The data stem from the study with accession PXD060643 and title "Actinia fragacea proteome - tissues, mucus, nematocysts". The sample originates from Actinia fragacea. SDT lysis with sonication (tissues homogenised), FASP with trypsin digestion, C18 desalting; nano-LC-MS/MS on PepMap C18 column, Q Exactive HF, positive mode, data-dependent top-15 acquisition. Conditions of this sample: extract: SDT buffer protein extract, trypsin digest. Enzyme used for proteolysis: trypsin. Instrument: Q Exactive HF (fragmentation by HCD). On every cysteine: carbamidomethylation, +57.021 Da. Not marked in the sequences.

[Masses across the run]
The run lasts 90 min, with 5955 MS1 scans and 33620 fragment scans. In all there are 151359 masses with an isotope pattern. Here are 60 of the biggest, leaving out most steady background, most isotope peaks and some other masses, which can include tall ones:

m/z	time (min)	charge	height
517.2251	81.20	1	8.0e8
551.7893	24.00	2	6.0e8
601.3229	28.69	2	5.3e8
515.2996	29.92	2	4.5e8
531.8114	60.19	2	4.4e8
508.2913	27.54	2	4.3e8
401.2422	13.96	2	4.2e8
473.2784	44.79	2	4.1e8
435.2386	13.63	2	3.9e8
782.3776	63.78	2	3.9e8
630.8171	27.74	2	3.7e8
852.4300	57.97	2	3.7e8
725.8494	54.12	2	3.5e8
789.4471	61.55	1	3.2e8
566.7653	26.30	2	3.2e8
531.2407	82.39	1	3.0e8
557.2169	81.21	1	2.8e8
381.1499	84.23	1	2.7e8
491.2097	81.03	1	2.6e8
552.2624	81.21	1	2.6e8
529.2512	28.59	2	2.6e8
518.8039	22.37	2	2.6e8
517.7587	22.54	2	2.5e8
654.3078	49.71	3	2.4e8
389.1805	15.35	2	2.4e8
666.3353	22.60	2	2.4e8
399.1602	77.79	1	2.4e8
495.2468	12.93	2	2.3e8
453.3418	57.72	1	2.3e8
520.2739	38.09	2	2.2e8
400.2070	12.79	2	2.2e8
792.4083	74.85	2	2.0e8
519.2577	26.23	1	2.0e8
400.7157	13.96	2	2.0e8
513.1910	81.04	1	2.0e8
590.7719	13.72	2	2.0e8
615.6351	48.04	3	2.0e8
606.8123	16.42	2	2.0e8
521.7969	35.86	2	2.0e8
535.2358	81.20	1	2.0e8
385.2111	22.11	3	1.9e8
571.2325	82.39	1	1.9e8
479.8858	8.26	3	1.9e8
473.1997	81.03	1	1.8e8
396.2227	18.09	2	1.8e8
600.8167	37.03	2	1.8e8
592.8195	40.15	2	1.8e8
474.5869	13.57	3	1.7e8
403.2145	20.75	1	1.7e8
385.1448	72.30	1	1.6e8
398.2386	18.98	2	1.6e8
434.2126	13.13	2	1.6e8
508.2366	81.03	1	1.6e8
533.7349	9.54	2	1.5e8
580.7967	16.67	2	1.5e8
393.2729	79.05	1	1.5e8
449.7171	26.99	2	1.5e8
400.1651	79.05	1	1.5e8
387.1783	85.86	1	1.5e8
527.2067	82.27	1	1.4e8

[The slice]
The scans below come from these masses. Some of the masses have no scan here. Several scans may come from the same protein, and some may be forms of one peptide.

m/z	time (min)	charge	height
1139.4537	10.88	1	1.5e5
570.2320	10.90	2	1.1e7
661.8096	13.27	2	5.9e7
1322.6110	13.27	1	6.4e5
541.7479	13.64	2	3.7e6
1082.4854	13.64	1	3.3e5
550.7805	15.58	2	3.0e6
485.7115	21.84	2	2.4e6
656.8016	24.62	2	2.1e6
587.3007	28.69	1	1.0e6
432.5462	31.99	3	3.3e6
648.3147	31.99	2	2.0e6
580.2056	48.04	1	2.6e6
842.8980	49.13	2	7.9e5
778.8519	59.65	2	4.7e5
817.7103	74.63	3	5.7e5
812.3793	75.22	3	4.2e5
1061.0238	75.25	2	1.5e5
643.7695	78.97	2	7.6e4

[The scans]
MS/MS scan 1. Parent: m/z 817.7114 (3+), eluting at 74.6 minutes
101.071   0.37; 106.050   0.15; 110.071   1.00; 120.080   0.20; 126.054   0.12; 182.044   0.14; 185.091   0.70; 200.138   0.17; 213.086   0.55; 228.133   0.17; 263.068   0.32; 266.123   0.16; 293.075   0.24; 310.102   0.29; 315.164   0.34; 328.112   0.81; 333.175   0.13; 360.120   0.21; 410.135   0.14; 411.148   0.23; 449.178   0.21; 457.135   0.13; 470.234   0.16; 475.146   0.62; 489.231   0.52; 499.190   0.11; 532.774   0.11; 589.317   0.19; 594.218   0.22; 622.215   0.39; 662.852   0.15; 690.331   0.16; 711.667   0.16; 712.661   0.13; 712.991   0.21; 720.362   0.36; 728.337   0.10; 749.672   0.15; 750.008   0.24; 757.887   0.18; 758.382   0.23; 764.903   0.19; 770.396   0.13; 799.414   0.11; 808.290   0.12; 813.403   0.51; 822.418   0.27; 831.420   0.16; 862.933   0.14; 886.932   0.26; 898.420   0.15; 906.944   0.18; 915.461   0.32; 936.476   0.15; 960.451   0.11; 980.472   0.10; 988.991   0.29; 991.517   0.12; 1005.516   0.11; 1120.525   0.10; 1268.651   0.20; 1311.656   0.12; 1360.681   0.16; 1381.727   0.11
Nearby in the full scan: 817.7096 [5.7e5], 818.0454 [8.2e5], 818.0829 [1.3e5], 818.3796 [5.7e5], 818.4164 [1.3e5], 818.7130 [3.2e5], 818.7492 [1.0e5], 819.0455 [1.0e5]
Plausible peptides:
1. DPDM[Oxidation]FWDFITLRPETTHQVS (99%)
Source protein: Catalase (LOC116300772, A0A6P8IFP3, Actinia tenebrosa)
Fragment assignments: 101.071 immonium Q | 106.050 y1 | 110.071 immonium H | 120.080 immonium F | 185.091 a2 | 200.138 internal QV-CO | 213.086 b2 | 228.133 internal QV | 263.068 internal DM[Oxidation] | 266.123 internal HQ | 310.102 b3-H2O | 315.164 y3-H2O | 328.112 b3 | 333.175 y3 | 360.120 internal PDM[Oxidation] | 410.135 internal DM[Oxidation]F | 411.148 b4-CH4SO | 449.178 internal FWD | 457.135 b4-H2O | 470.234 y4 | 475.146 b4 | 594.218 a5 | 622.215 b5 | 764.903 y13²⁺ | 808.290 b6 | 822.418 y14²⁺ | 898.420 y8 | 906.944 y15-NH3²⁺ | 915.461 y15²⁺ | 980.472 y16-NH3²⁺ | 988.991 y16²⁺ | 1268.651 y11 | 1381.727 y12

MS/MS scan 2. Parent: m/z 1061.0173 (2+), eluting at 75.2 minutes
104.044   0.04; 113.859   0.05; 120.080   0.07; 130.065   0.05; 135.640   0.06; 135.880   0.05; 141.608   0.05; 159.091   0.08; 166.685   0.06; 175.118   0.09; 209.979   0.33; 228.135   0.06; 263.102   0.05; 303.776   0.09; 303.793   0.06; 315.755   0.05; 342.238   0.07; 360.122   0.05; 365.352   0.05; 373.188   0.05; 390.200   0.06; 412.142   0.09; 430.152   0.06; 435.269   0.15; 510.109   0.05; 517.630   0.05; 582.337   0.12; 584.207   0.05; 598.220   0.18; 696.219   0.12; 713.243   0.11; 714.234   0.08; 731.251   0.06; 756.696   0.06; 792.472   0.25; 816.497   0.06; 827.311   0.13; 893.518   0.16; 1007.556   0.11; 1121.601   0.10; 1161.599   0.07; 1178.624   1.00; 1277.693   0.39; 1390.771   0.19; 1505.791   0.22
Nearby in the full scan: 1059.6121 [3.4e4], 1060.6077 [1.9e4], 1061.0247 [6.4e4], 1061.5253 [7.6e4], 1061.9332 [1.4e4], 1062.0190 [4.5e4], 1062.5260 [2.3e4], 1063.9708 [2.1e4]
Plausible peptides:
1. EEGNWDLVGNNTPIFFIR (99%)
Source protein: Catalase (LOC116300772, A0A6P8IFP3, Actinia tenebrosa)
Fragment assignments: 120.080 immonium F | 159.091 immonium W | 175.118 y1 | 412.142 b4-H2O | 430.152 b4 | 435.269 y3 | 582.337 y4 | 598.220 b5-H2O | 713.243 b6-H2O | 714.234 b6-NH3 | 731.251 b6 | 792.472 y6 | 827.311 b7-NH3 | 893.518 y7 | 1007.556 y8 | 1121.601 y9 | 1161.599 y10-NH3 | 1178.624 y10 | 1277.693 y11 | 1390.771 y12 | 1505.791 y13

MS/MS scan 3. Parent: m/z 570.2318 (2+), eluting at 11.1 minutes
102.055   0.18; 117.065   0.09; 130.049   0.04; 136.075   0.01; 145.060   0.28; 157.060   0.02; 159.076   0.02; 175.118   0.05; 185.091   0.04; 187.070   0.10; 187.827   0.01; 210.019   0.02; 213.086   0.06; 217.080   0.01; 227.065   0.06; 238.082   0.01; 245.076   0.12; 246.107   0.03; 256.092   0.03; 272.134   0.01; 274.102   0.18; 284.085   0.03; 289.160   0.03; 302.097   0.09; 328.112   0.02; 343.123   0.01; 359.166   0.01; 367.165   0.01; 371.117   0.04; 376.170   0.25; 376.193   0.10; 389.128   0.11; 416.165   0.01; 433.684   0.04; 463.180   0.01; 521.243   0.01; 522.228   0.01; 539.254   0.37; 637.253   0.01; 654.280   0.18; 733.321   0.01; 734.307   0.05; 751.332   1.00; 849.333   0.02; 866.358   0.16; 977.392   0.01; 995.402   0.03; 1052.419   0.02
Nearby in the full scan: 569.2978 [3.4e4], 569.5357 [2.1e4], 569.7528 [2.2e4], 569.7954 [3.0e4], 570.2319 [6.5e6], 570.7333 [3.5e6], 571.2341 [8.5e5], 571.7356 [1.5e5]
Plausible peptides:
1. SGEDPDYSNR (99%)
Source protein: Catalase (LOC116300772, A0A6P8IFP3, Actinia tenebrosa)
Fragment assignments: 102.055 immonium E | 117.065 a2 | 136.075 immonium Y | 145.060 b2 | 159.076 internal GE-CO | 175.118 y1 | 185.091 internal DP-CO | 187.070 internal GE | 213.086 internal DP | 217.080 internal ED-CO | 227.065 internal ED-H2O | 245.076 internal ED | 246.107 a3 | 256.092 b3-H2O | 272.134 y2-NH3 | 274.102 b3 | 284.085 internal GED-H2O | 289.160 y2 | 302.097 internal GED | 328.112 internal DPD | 359.166 y3-NH3 | 367.165 y6-H2O²⁺ | 371.117 b4-H2O | 376.170 y6²⁺ | 376.193 y3 | 389.128 b4 | 433.684 y7²⁺ | 463.180 internal PDYS | 521.243 y4-H2O | 522.228 y4-NH3 | 539.254 y4 | 637.253 y5-NH3 | 654.280 y5 | 733.321 y6-H2O | 734.307 y6-NH3 | 751.332 y6 | 849.333 y7-NH3 | 866.358 y7 | 977.392 y8-H2O | 995.402 y8 | 1052.419 y9

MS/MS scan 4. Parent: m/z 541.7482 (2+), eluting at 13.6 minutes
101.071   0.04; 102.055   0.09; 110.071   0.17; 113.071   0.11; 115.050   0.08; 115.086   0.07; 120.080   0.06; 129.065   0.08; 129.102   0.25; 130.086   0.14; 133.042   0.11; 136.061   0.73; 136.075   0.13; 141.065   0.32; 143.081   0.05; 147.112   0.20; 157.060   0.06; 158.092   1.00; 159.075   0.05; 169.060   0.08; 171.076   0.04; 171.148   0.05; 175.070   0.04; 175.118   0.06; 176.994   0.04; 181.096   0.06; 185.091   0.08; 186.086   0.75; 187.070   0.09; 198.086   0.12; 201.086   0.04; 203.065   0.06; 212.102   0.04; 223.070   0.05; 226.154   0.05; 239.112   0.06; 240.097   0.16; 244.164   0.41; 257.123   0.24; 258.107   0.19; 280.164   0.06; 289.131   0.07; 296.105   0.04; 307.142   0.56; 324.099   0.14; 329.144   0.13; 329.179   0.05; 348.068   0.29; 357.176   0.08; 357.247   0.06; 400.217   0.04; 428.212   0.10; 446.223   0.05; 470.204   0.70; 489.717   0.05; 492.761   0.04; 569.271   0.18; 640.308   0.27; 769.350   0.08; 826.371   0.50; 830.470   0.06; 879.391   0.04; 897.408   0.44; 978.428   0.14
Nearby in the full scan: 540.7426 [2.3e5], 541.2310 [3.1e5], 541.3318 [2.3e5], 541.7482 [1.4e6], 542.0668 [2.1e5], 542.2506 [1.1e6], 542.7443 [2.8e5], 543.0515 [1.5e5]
Plausible peptides:
1. NAAGEAVYCK (99%)
Source protein: Catalase (LOC116300772, A0A6P8IFP3, Actinia tenebrosa)
Fragment assignments: 101.071 internal AG-CO | 102.055 immonium E | 115.086 internal AA-CO | 129.065 internal AG | 129.102 y1-H2O | 130.086 y1-NH3 | 133.042 immonium C(cam) | 136.075 immonium Y | 143.081 internal AA | 147.112 y1 | 158.092 a2 | 159.075 internal GE-CO | 169.060 b2-NH3 | 186.086 b2 | 187.070 internal GE | 201.086 internal EA | 239.112 b3-H2O | 240.097 b3-NH3 | 257.123 b3 | 258.107 internal AGE | 289.131 y2-H2O | 296.105 internal YC-CO | 307.142 y2 | 324.099 internal YC | 329.144 internal AAGE | 357.176 internal GEAV | 470.204 y3 | 569.271 y4 | 640.308 y5 | 769.350 y6 | 826.371 y7 | 879.391 y8-H2O | 897.408 y8

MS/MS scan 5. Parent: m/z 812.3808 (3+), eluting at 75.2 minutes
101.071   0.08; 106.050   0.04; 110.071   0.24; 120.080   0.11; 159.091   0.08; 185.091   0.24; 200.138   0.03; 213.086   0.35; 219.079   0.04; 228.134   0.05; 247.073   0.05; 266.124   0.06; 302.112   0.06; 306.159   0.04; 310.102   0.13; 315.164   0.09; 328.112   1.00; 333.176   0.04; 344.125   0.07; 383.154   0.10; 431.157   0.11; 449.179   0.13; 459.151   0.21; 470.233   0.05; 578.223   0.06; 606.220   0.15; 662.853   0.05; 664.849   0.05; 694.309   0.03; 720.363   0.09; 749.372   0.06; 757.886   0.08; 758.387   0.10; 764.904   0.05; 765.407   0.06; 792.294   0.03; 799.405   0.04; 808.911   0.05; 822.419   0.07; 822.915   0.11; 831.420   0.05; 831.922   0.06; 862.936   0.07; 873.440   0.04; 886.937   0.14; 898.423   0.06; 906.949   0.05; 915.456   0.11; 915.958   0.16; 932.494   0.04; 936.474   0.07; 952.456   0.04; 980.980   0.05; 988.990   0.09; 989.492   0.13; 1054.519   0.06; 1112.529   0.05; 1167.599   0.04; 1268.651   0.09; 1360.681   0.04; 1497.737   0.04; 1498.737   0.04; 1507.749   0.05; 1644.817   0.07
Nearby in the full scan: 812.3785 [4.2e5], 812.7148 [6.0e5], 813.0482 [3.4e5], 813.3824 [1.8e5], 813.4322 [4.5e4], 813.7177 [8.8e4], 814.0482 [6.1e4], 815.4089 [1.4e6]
Compared with scan 1, this peptide measures about 15.99 Da lighter. Recurring here: scan 1's y3, y4, y8, y11, y13²⁺, y14²⁺, y15²⁺ and y16²⁺. Moved by the same mass: scan 1's b4 to 459.151, b5 to 606.220, b6 to 792.294.
Plausible peptides:
1. DPDMFWDFITLRPETTHQVS (99%)
Source protein: Catalase (LOC116300772, A0A6P8IFP3, Actinia tenebrosa)
Fragment assignments: 101.071 immonium Q | 106.050 y1 | 110.071 immonium H | 120.080 immonium F | 159.091 immonium W | 185.091 a2 | 200.138 internal QV-CO | 213.086 b2 | 219.079 internal DM-CO | 228.134 internal QV | 247.073 internal DM | 266.124 internal HQ | 302.112 internal WD | 310.102 b3-H2O | 315.164 y3-H2O | 328.112 b3 | 333.176 y3 | 344.125 internal PDM | 431.157 a4 | 449.179 internal FWD | 459.151 b4 | 470.233 y4 | 578.223 a5 | 606.220 b5 | 694.309 internal PETTHQ | 764.904 y13²⁺ | 765.407 y13²⁺ 13C | 792.294 b6 | 822.419 y14²⁺ | 822.915 y14²⁺ 13C | 898.423 y8 | 906.949 y15-NH3²⁺ | 915.456 y15²⁺ | 915.958 y15²⁺ 13C | 988.990 y16²⁺ | 989.492 y16²⁺ 13C | 1054.519 y9 | 1167.599 y10 | 1268.651 y11

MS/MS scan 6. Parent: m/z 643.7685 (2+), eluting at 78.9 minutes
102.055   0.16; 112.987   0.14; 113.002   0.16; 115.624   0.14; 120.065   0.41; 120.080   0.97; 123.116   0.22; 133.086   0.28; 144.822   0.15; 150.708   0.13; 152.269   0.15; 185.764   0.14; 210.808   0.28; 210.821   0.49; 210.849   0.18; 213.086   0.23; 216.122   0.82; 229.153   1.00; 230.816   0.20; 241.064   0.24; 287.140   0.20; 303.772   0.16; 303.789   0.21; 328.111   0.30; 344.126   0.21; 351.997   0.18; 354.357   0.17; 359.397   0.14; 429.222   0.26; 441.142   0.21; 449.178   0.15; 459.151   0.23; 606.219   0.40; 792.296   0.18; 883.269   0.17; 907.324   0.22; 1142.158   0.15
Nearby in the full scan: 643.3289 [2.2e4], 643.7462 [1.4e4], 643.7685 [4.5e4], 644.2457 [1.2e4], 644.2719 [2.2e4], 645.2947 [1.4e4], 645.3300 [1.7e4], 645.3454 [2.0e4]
Against scan 5, the neutral mass is about 1148.60 Da lighter. The peaks in common include that scan's b2, b3, b4, b5 and b6.
Plausible peptides:
1. DPDMFWDFIT (99%)
Source protein: Catalase (LOC116300772, A0A6P8IFP3, Actinia tenebrosa)
Fragment assignments: 102.055 y1-H2O | 120.065 y1 | 120.080 immonium F | 213.086 b2 | 328.111 b3 | 344.126 internal PDM | 441.142 b4-H2O | 449.178 internal FWD | 459.151 b4 | 606.219 b5 | 792.296 b6 | 907.324 b7

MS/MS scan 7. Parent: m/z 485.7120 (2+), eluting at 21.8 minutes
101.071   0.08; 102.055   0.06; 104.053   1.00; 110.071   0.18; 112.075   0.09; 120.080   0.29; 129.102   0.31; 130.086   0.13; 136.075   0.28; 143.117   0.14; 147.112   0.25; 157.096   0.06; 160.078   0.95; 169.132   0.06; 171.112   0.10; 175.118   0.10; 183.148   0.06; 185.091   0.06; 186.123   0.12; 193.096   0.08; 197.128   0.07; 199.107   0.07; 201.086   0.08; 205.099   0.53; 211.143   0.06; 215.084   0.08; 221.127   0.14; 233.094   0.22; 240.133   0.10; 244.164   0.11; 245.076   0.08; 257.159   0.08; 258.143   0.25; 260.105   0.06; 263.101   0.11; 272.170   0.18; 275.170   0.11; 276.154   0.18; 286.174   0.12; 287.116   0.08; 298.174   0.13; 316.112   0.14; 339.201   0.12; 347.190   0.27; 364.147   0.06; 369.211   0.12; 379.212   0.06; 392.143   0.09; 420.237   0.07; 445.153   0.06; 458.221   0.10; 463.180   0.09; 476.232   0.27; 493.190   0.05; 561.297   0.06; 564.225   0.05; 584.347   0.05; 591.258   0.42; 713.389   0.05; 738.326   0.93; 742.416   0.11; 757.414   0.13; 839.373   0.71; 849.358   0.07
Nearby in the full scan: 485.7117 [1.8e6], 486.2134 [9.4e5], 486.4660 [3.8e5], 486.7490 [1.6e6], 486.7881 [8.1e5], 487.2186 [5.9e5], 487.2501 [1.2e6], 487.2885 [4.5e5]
Plausible peptides:
1. MTFDEAEK (99%)
Source protein: Catalase (LOC116300772, A0A6P8IFP3, Actinia tenebrosa)
Fragment assignments: 102.055 immonium E | 104.053 immonium M | 120.080 immonium F | 129.102 y1-H2O | 130.086 y1-NH3 | 147.112 y1 | 201.086 internal EA | 205.099 a2 | 215.084 b2-H2O | 233.094 b2 | 245.076 internal DE | 258.143 y2-H2O | 263.101 internal FD | 276.154 y2 | 316.112 internal DEA | 347.190 y3 | 364.147 internal TFD | 392.143 internal FDE | 445.153 internal DEAE | 458.221 y4-H2O | 463.180 internal FDEA | 476.232 y4 | 493.190 internal TFDE | 591.258 y5 | 738.326 y6 | 839.373 y7

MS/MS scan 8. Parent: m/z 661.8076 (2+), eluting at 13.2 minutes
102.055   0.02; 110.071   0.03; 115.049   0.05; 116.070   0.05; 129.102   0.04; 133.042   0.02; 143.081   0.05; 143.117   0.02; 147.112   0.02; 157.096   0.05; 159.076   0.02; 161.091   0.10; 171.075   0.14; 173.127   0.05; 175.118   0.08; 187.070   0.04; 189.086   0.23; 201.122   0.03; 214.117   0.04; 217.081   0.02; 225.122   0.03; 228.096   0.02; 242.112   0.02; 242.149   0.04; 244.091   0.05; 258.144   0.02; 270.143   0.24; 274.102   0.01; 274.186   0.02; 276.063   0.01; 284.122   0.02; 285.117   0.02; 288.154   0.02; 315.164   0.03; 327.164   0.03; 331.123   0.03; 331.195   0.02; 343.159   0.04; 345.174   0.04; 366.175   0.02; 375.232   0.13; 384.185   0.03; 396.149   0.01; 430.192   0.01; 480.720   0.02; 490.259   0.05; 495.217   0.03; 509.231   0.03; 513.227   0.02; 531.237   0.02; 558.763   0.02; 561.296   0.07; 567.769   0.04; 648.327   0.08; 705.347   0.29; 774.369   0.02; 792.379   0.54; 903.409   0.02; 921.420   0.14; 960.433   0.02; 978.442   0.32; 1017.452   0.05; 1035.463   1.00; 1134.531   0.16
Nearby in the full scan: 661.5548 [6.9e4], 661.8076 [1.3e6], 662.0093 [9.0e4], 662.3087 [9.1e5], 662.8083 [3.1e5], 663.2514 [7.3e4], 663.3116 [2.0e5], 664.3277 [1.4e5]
Plausible peptides:
1. STVGGESGSADTVR (99%)
Source protein: Catalase (LOC116300772, A0A6P8IFP3, Actinia tenebrosa)
Fragment assignments: 102.055 immonium E | 115.049 internal GG | 129.102 internal VG-CO | 157.096 internal VG | 159.076 internal SA | 161.091 a2 | 171.075 b2-H2O | 173.127 internal TV-CO | 175.118 y1 | 187.070 internal GE | 189.086 b2 | 201.122 internal TV | 214.117 internal VGG | 217.081 internal ES | 244.091 internal GGE | 258.144 internal TVG | 270.143 b3-H2O | 274.102 internal GES | 274.186 y2 | 288.154 b3 | 315.164 internal TVGG | 327.164 b4-H2O | 331.123 internal GGES | 343.159 internal VGGE | 345.174 b4 | 375.232 y3 | 384.185 b5-H2O | 480.720 y10-H2O²⁺ | 490.259 y4 | 509.231 y11-H2O²⁺ | 513.227 b6-H2O | 531.237 b6 | 558.763 y12-H2O²⁺ | 561.296 y5 | 567.769 y12²⁺ | 648.327 y6 | 705.347 y7 | 774.369 y8-H2O | 792.379 y8 | 903.409 y9-H2O | 921.420 y9 | 960.433 y10-H2O | 978.442 y10 | 1017.452 y11-H2O | 1035.463 y11 | 1134.531 y12

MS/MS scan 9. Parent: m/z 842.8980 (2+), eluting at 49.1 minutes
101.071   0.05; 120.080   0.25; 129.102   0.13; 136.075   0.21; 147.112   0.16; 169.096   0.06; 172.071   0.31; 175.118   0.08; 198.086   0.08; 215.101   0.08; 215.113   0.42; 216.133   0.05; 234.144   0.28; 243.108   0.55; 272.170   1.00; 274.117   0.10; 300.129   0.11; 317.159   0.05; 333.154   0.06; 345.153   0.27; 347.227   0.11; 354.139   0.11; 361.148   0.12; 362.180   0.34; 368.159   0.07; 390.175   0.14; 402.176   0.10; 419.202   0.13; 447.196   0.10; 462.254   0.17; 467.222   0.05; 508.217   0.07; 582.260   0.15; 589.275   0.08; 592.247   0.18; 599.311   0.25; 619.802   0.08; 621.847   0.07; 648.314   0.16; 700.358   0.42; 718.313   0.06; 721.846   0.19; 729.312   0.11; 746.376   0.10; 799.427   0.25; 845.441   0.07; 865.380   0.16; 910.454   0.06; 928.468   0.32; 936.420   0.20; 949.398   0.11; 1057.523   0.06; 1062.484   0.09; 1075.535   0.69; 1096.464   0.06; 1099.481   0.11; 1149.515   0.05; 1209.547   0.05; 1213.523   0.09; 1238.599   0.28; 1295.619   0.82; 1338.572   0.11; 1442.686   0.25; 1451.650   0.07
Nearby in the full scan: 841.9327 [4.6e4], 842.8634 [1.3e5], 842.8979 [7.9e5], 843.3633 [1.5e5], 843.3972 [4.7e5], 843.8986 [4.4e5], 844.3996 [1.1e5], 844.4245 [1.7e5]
Plausible peptides:
1. GGGAFGYFEVTHDISK (99%)
Source protein: Catalase (LOC116300772, A0A6P8IFP3, Actinia tenebrosa)
Fragment assignments: 120.080 immonium F | 129.102 y1-H2O | 136.075 immonium Y | 147.112 y1 | 172.071 b3 | 215.113 a4 | 216.133 y2-H2O | 234.144 y2 | 243.108 b4 | 333.154 internal GGAF | 347.227 y3 | 354.139 internal THD | 362.180 a5 | 368.159 internal FGY | 390.175 b5 | 419.202 a6 | 447.196 b6 | 462.254 y4 | 467.222 internal EVTH | 592.247 b7-H2O | 599.311 y5 | 619.802 y10²⁺ | 648.314 y11²⁺ | 700.358 y6 | 721.846 y12²⁺ | 799.427 y7 | 910.454 y8-H2O | 928.468 y8 | 1057.523 y9-H2O | 1075.535 y9 | 1238.599 y10 | 1295.619 y11 | 1338.572 b13 | 1442.686 y12 | 1451.650 b14

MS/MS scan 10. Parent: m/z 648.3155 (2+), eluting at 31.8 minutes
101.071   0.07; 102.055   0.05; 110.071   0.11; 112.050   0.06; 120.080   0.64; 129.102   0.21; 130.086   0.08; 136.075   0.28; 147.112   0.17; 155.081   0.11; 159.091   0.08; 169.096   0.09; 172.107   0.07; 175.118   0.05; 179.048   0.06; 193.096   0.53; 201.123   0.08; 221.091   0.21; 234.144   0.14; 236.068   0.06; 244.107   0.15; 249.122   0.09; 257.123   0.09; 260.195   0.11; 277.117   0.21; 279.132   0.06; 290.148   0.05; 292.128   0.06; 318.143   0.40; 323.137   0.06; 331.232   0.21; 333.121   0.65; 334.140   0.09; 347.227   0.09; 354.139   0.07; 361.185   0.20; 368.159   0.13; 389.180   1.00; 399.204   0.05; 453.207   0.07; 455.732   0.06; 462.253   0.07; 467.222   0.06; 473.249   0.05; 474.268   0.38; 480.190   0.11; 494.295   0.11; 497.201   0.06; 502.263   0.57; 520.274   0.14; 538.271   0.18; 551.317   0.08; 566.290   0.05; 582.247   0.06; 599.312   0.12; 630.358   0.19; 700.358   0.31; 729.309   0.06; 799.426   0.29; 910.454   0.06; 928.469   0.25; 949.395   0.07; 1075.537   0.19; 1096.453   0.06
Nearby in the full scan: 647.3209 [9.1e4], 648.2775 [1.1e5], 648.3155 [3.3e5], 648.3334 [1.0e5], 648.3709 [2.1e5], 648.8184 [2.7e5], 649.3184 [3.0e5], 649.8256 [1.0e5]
Compared with scan 9, this peptide measures about 389.16 Da lighter. Recurring here: scan 9's y2, y3, y4, y5, y6, y7, y8 and y9. Shifted by that mass: scan 9's b13 to 949.395 (b8 here).
Plausible peptides:
1. GYFEVTHDISK (99%)
Source protein: Catalase (LOC116300772, A0A6P8IFP3, Actinia tenebrosa)
Fragment assignments: 102.055 immonium E | 110.071 immonium H | 120.080 immonium F | 129.102 y1-H2O | 130.086 y1-NH3 | 136.075 immonium Y | 147.112 y1 | 193.096 a2 | 221.091 b2 | 234.144 y2 | 347.227 y3 | 354.139 internal THD | 368.159 b3 | 453.207 internal VTHD | 455.732 y8-H2O²⁺ | 462.253 y4 | 467.222 internal EVTH | 497.201 b4 | 538.271 y9²⁺ | 599.312 y5 | 700.358 y6 | 799.426 y7 | 910.454 y8-H2O | 928.469 y8 | 949.395 b8 | 1075.537 y9

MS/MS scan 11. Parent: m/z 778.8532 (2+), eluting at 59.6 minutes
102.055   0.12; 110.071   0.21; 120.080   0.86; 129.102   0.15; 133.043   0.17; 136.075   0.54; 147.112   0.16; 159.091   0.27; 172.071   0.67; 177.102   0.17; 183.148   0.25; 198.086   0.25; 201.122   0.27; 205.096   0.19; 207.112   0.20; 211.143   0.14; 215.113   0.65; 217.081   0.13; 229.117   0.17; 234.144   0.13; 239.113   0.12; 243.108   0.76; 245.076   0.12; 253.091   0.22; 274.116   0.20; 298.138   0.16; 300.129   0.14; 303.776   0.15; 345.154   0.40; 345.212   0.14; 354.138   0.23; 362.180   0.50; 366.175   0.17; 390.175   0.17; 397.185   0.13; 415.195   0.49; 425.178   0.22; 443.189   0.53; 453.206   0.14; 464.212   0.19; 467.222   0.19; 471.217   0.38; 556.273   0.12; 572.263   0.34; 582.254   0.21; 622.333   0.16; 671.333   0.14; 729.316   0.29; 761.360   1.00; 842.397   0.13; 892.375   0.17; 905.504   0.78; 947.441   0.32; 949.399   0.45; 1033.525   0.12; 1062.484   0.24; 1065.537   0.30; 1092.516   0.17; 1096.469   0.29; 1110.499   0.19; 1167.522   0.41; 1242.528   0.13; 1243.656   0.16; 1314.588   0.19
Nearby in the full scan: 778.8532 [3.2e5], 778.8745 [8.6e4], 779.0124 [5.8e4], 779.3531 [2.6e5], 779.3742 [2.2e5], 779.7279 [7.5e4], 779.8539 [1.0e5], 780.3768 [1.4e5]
Against scan 9, this peptide measures about 128.09 Da lighter. Shared peaks include scan 9's b3, b4 and b5. Moved by the same mass: scan 9's y5 to 471.217 (y4 here), y6 to 572.263 (y5 here), y7 to 671.333 (y6 here), y9 to 947.441 (y8 here), y10 to 1110.499 (y9 here).
Plausible peptides:
1. GGGAFGYFEVTHDIS (99%)
Source protein: Catalase (LOC116300772, A0A6P8IFP3, Actinia tenebrosa)
Fragment assignments: 102.055 immonium E | 110.071 immonium H | 120.080 immonium F | 136.075 immonium Y | 172.071 b3 | 201.122 y2-H2O | 215.113 a4 | 243.108 b4 | 354.138 internal THD | 362.180 a5 | 366.175 internal HDI | 390.175 b5 | 453.206 y4-H2O | 467.222 internal EVTH | 471.217 y4 | 572.263 y5 | 671.333 y6 | 947.441 y8 | 1110.499 y9 | 1167.522 y10 | 1314.588 y11

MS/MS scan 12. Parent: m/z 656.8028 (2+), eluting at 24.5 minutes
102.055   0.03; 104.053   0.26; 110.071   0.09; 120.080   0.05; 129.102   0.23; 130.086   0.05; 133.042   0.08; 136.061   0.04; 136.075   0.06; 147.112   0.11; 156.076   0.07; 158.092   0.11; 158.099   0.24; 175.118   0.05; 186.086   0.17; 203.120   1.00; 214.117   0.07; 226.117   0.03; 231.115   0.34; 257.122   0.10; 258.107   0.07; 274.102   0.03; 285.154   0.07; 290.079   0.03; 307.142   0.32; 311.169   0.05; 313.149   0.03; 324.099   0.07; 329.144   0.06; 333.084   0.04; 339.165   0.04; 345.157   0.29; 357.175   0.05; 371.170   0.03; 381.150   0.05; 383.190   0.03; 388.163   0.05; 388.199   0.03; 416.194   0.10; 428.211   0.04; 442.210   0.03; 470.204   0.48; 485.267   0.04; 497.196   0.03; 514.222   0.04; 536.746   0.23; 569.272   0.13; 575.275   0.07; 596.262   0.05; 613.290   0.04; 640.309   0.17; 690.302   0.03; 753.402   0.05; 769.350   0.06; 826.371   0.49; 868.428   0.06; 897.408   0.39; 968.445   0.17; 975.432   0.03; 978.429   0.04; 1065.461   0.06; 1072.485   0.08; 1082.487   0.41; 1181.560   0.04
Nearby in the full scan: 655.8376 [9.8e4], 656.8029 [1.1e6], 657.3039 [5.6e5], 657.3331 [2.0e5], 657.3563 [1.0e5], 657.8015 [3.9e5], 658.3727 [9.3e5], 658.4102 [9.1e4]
Relative to scan 4, this peptide measures about 230.11 Da heavier. Recurring here: that scan's y1, y2, y3, y4, y5, y6, y7 and y8. Moved by the same mass: that scan's b2 to 416.194 (b4 here).
Plausible peptides:
1. MVNAAGEAVYCK (99%)
Source protein: Catalase (LOC116300772, A0A6P8IFP3, Actinia tenebrosa)
Fragment assignments: 102.055 immonium E | 104.053 immonium M | 129.102 y1-H2O | 130.086 y1-NH3 | 133.042 immonium C(cam) | 136.075 immonium Y | 147.112 y1 | 158.092 internal NA-CO | 186.086 internal NA | 203.120 a2 | 214.117 internal VN | 231.115 b2 | 257.122 internal NAA | 258.107 internal AGE | 285.154 internal VNA | 307.142 y2 | 324.099 internal YC | 329.144 internal AAGE | 345.157 b3 | 357.175 internal GEAV | 388.199 a4 | 416.194 b4 | 470.204 y3 | 569.272 y4 | 640.309 y5 | 769.350 y6 | 826.371 y7 | 897.408 y8 | 968.445 y9 | 1065.461 y10-NH3 | 1082.487 y10 | 1181.560 y11

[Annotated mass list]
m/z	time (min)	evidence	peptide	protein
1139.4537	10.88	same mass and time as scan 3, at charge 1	SGEDPDYSNR	Catalase (A0A6P8IFP3)
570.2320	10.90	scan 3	SGEDPDYSNR	Catalase (A0A6P8IFP3)
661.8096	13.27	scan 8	STVGGESGSADTVR	Catalase (A0A6P8IFP3)
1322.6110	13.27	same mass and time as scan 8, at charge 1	STVGGESGSADTVR	Catalase (A0A6P8IFP3)
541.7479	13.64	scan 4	NAAGEAVYCK	Catalase (A0A6P8IFP3)
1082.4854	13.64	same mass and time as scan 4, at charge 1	NAAGEAVYCK	Catalase (A0A6P8IFP3)
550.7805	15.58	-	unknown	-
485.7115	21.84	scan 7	MTFDEAEK	Catalase (A0A6P8IFP3)
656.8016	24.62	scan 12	MVNAAGEAVYCK	Catalase (A0A6P8IFP3)
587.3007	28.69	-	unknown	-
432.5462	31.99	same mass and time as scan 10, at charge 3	GYFEVTHDISK	Catalase (A0A6P8IFP3)
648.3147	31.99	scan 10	GYFEVTHDISK	Catalase (A0A6P8IFP3)
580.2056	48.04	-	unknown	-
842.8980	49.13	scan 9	GGGAFGYFEVTHDISK	Catalase (A0A6P8IFP3)
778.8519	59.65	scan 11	GGGAFGYFEVTHDIS	Catalase (A0A6P8IFP3)
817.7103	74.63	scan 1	DPDM[Oxidation]FWDFITLRPETTHQVS	Catalase (A0A6P8IFP3)
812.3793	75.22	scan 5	DPDMFWDFITLRPETTHQVS	Catalase (A0A6P8IFP3)
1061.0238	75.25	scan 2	EEGNWDLVGNNTPIFFIR	Catalase (A0A6P8IFP3)
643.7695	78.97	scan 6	DPDMFWDFIT	Catalase (A0A6P8IFP3)

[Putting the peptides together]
- Scans 1, 2, 3, 4, 5, 6, 7, 8, 9, 10, 11 and 12: 11 peptides of Catalase (LOC116300772, A0A6P8IFP3, Actinia tenebrosa). These scans cover residues 75-90, 111-124, 136-153, 175-194, 219-230, 251-260 and 281-288 of its 509 residues.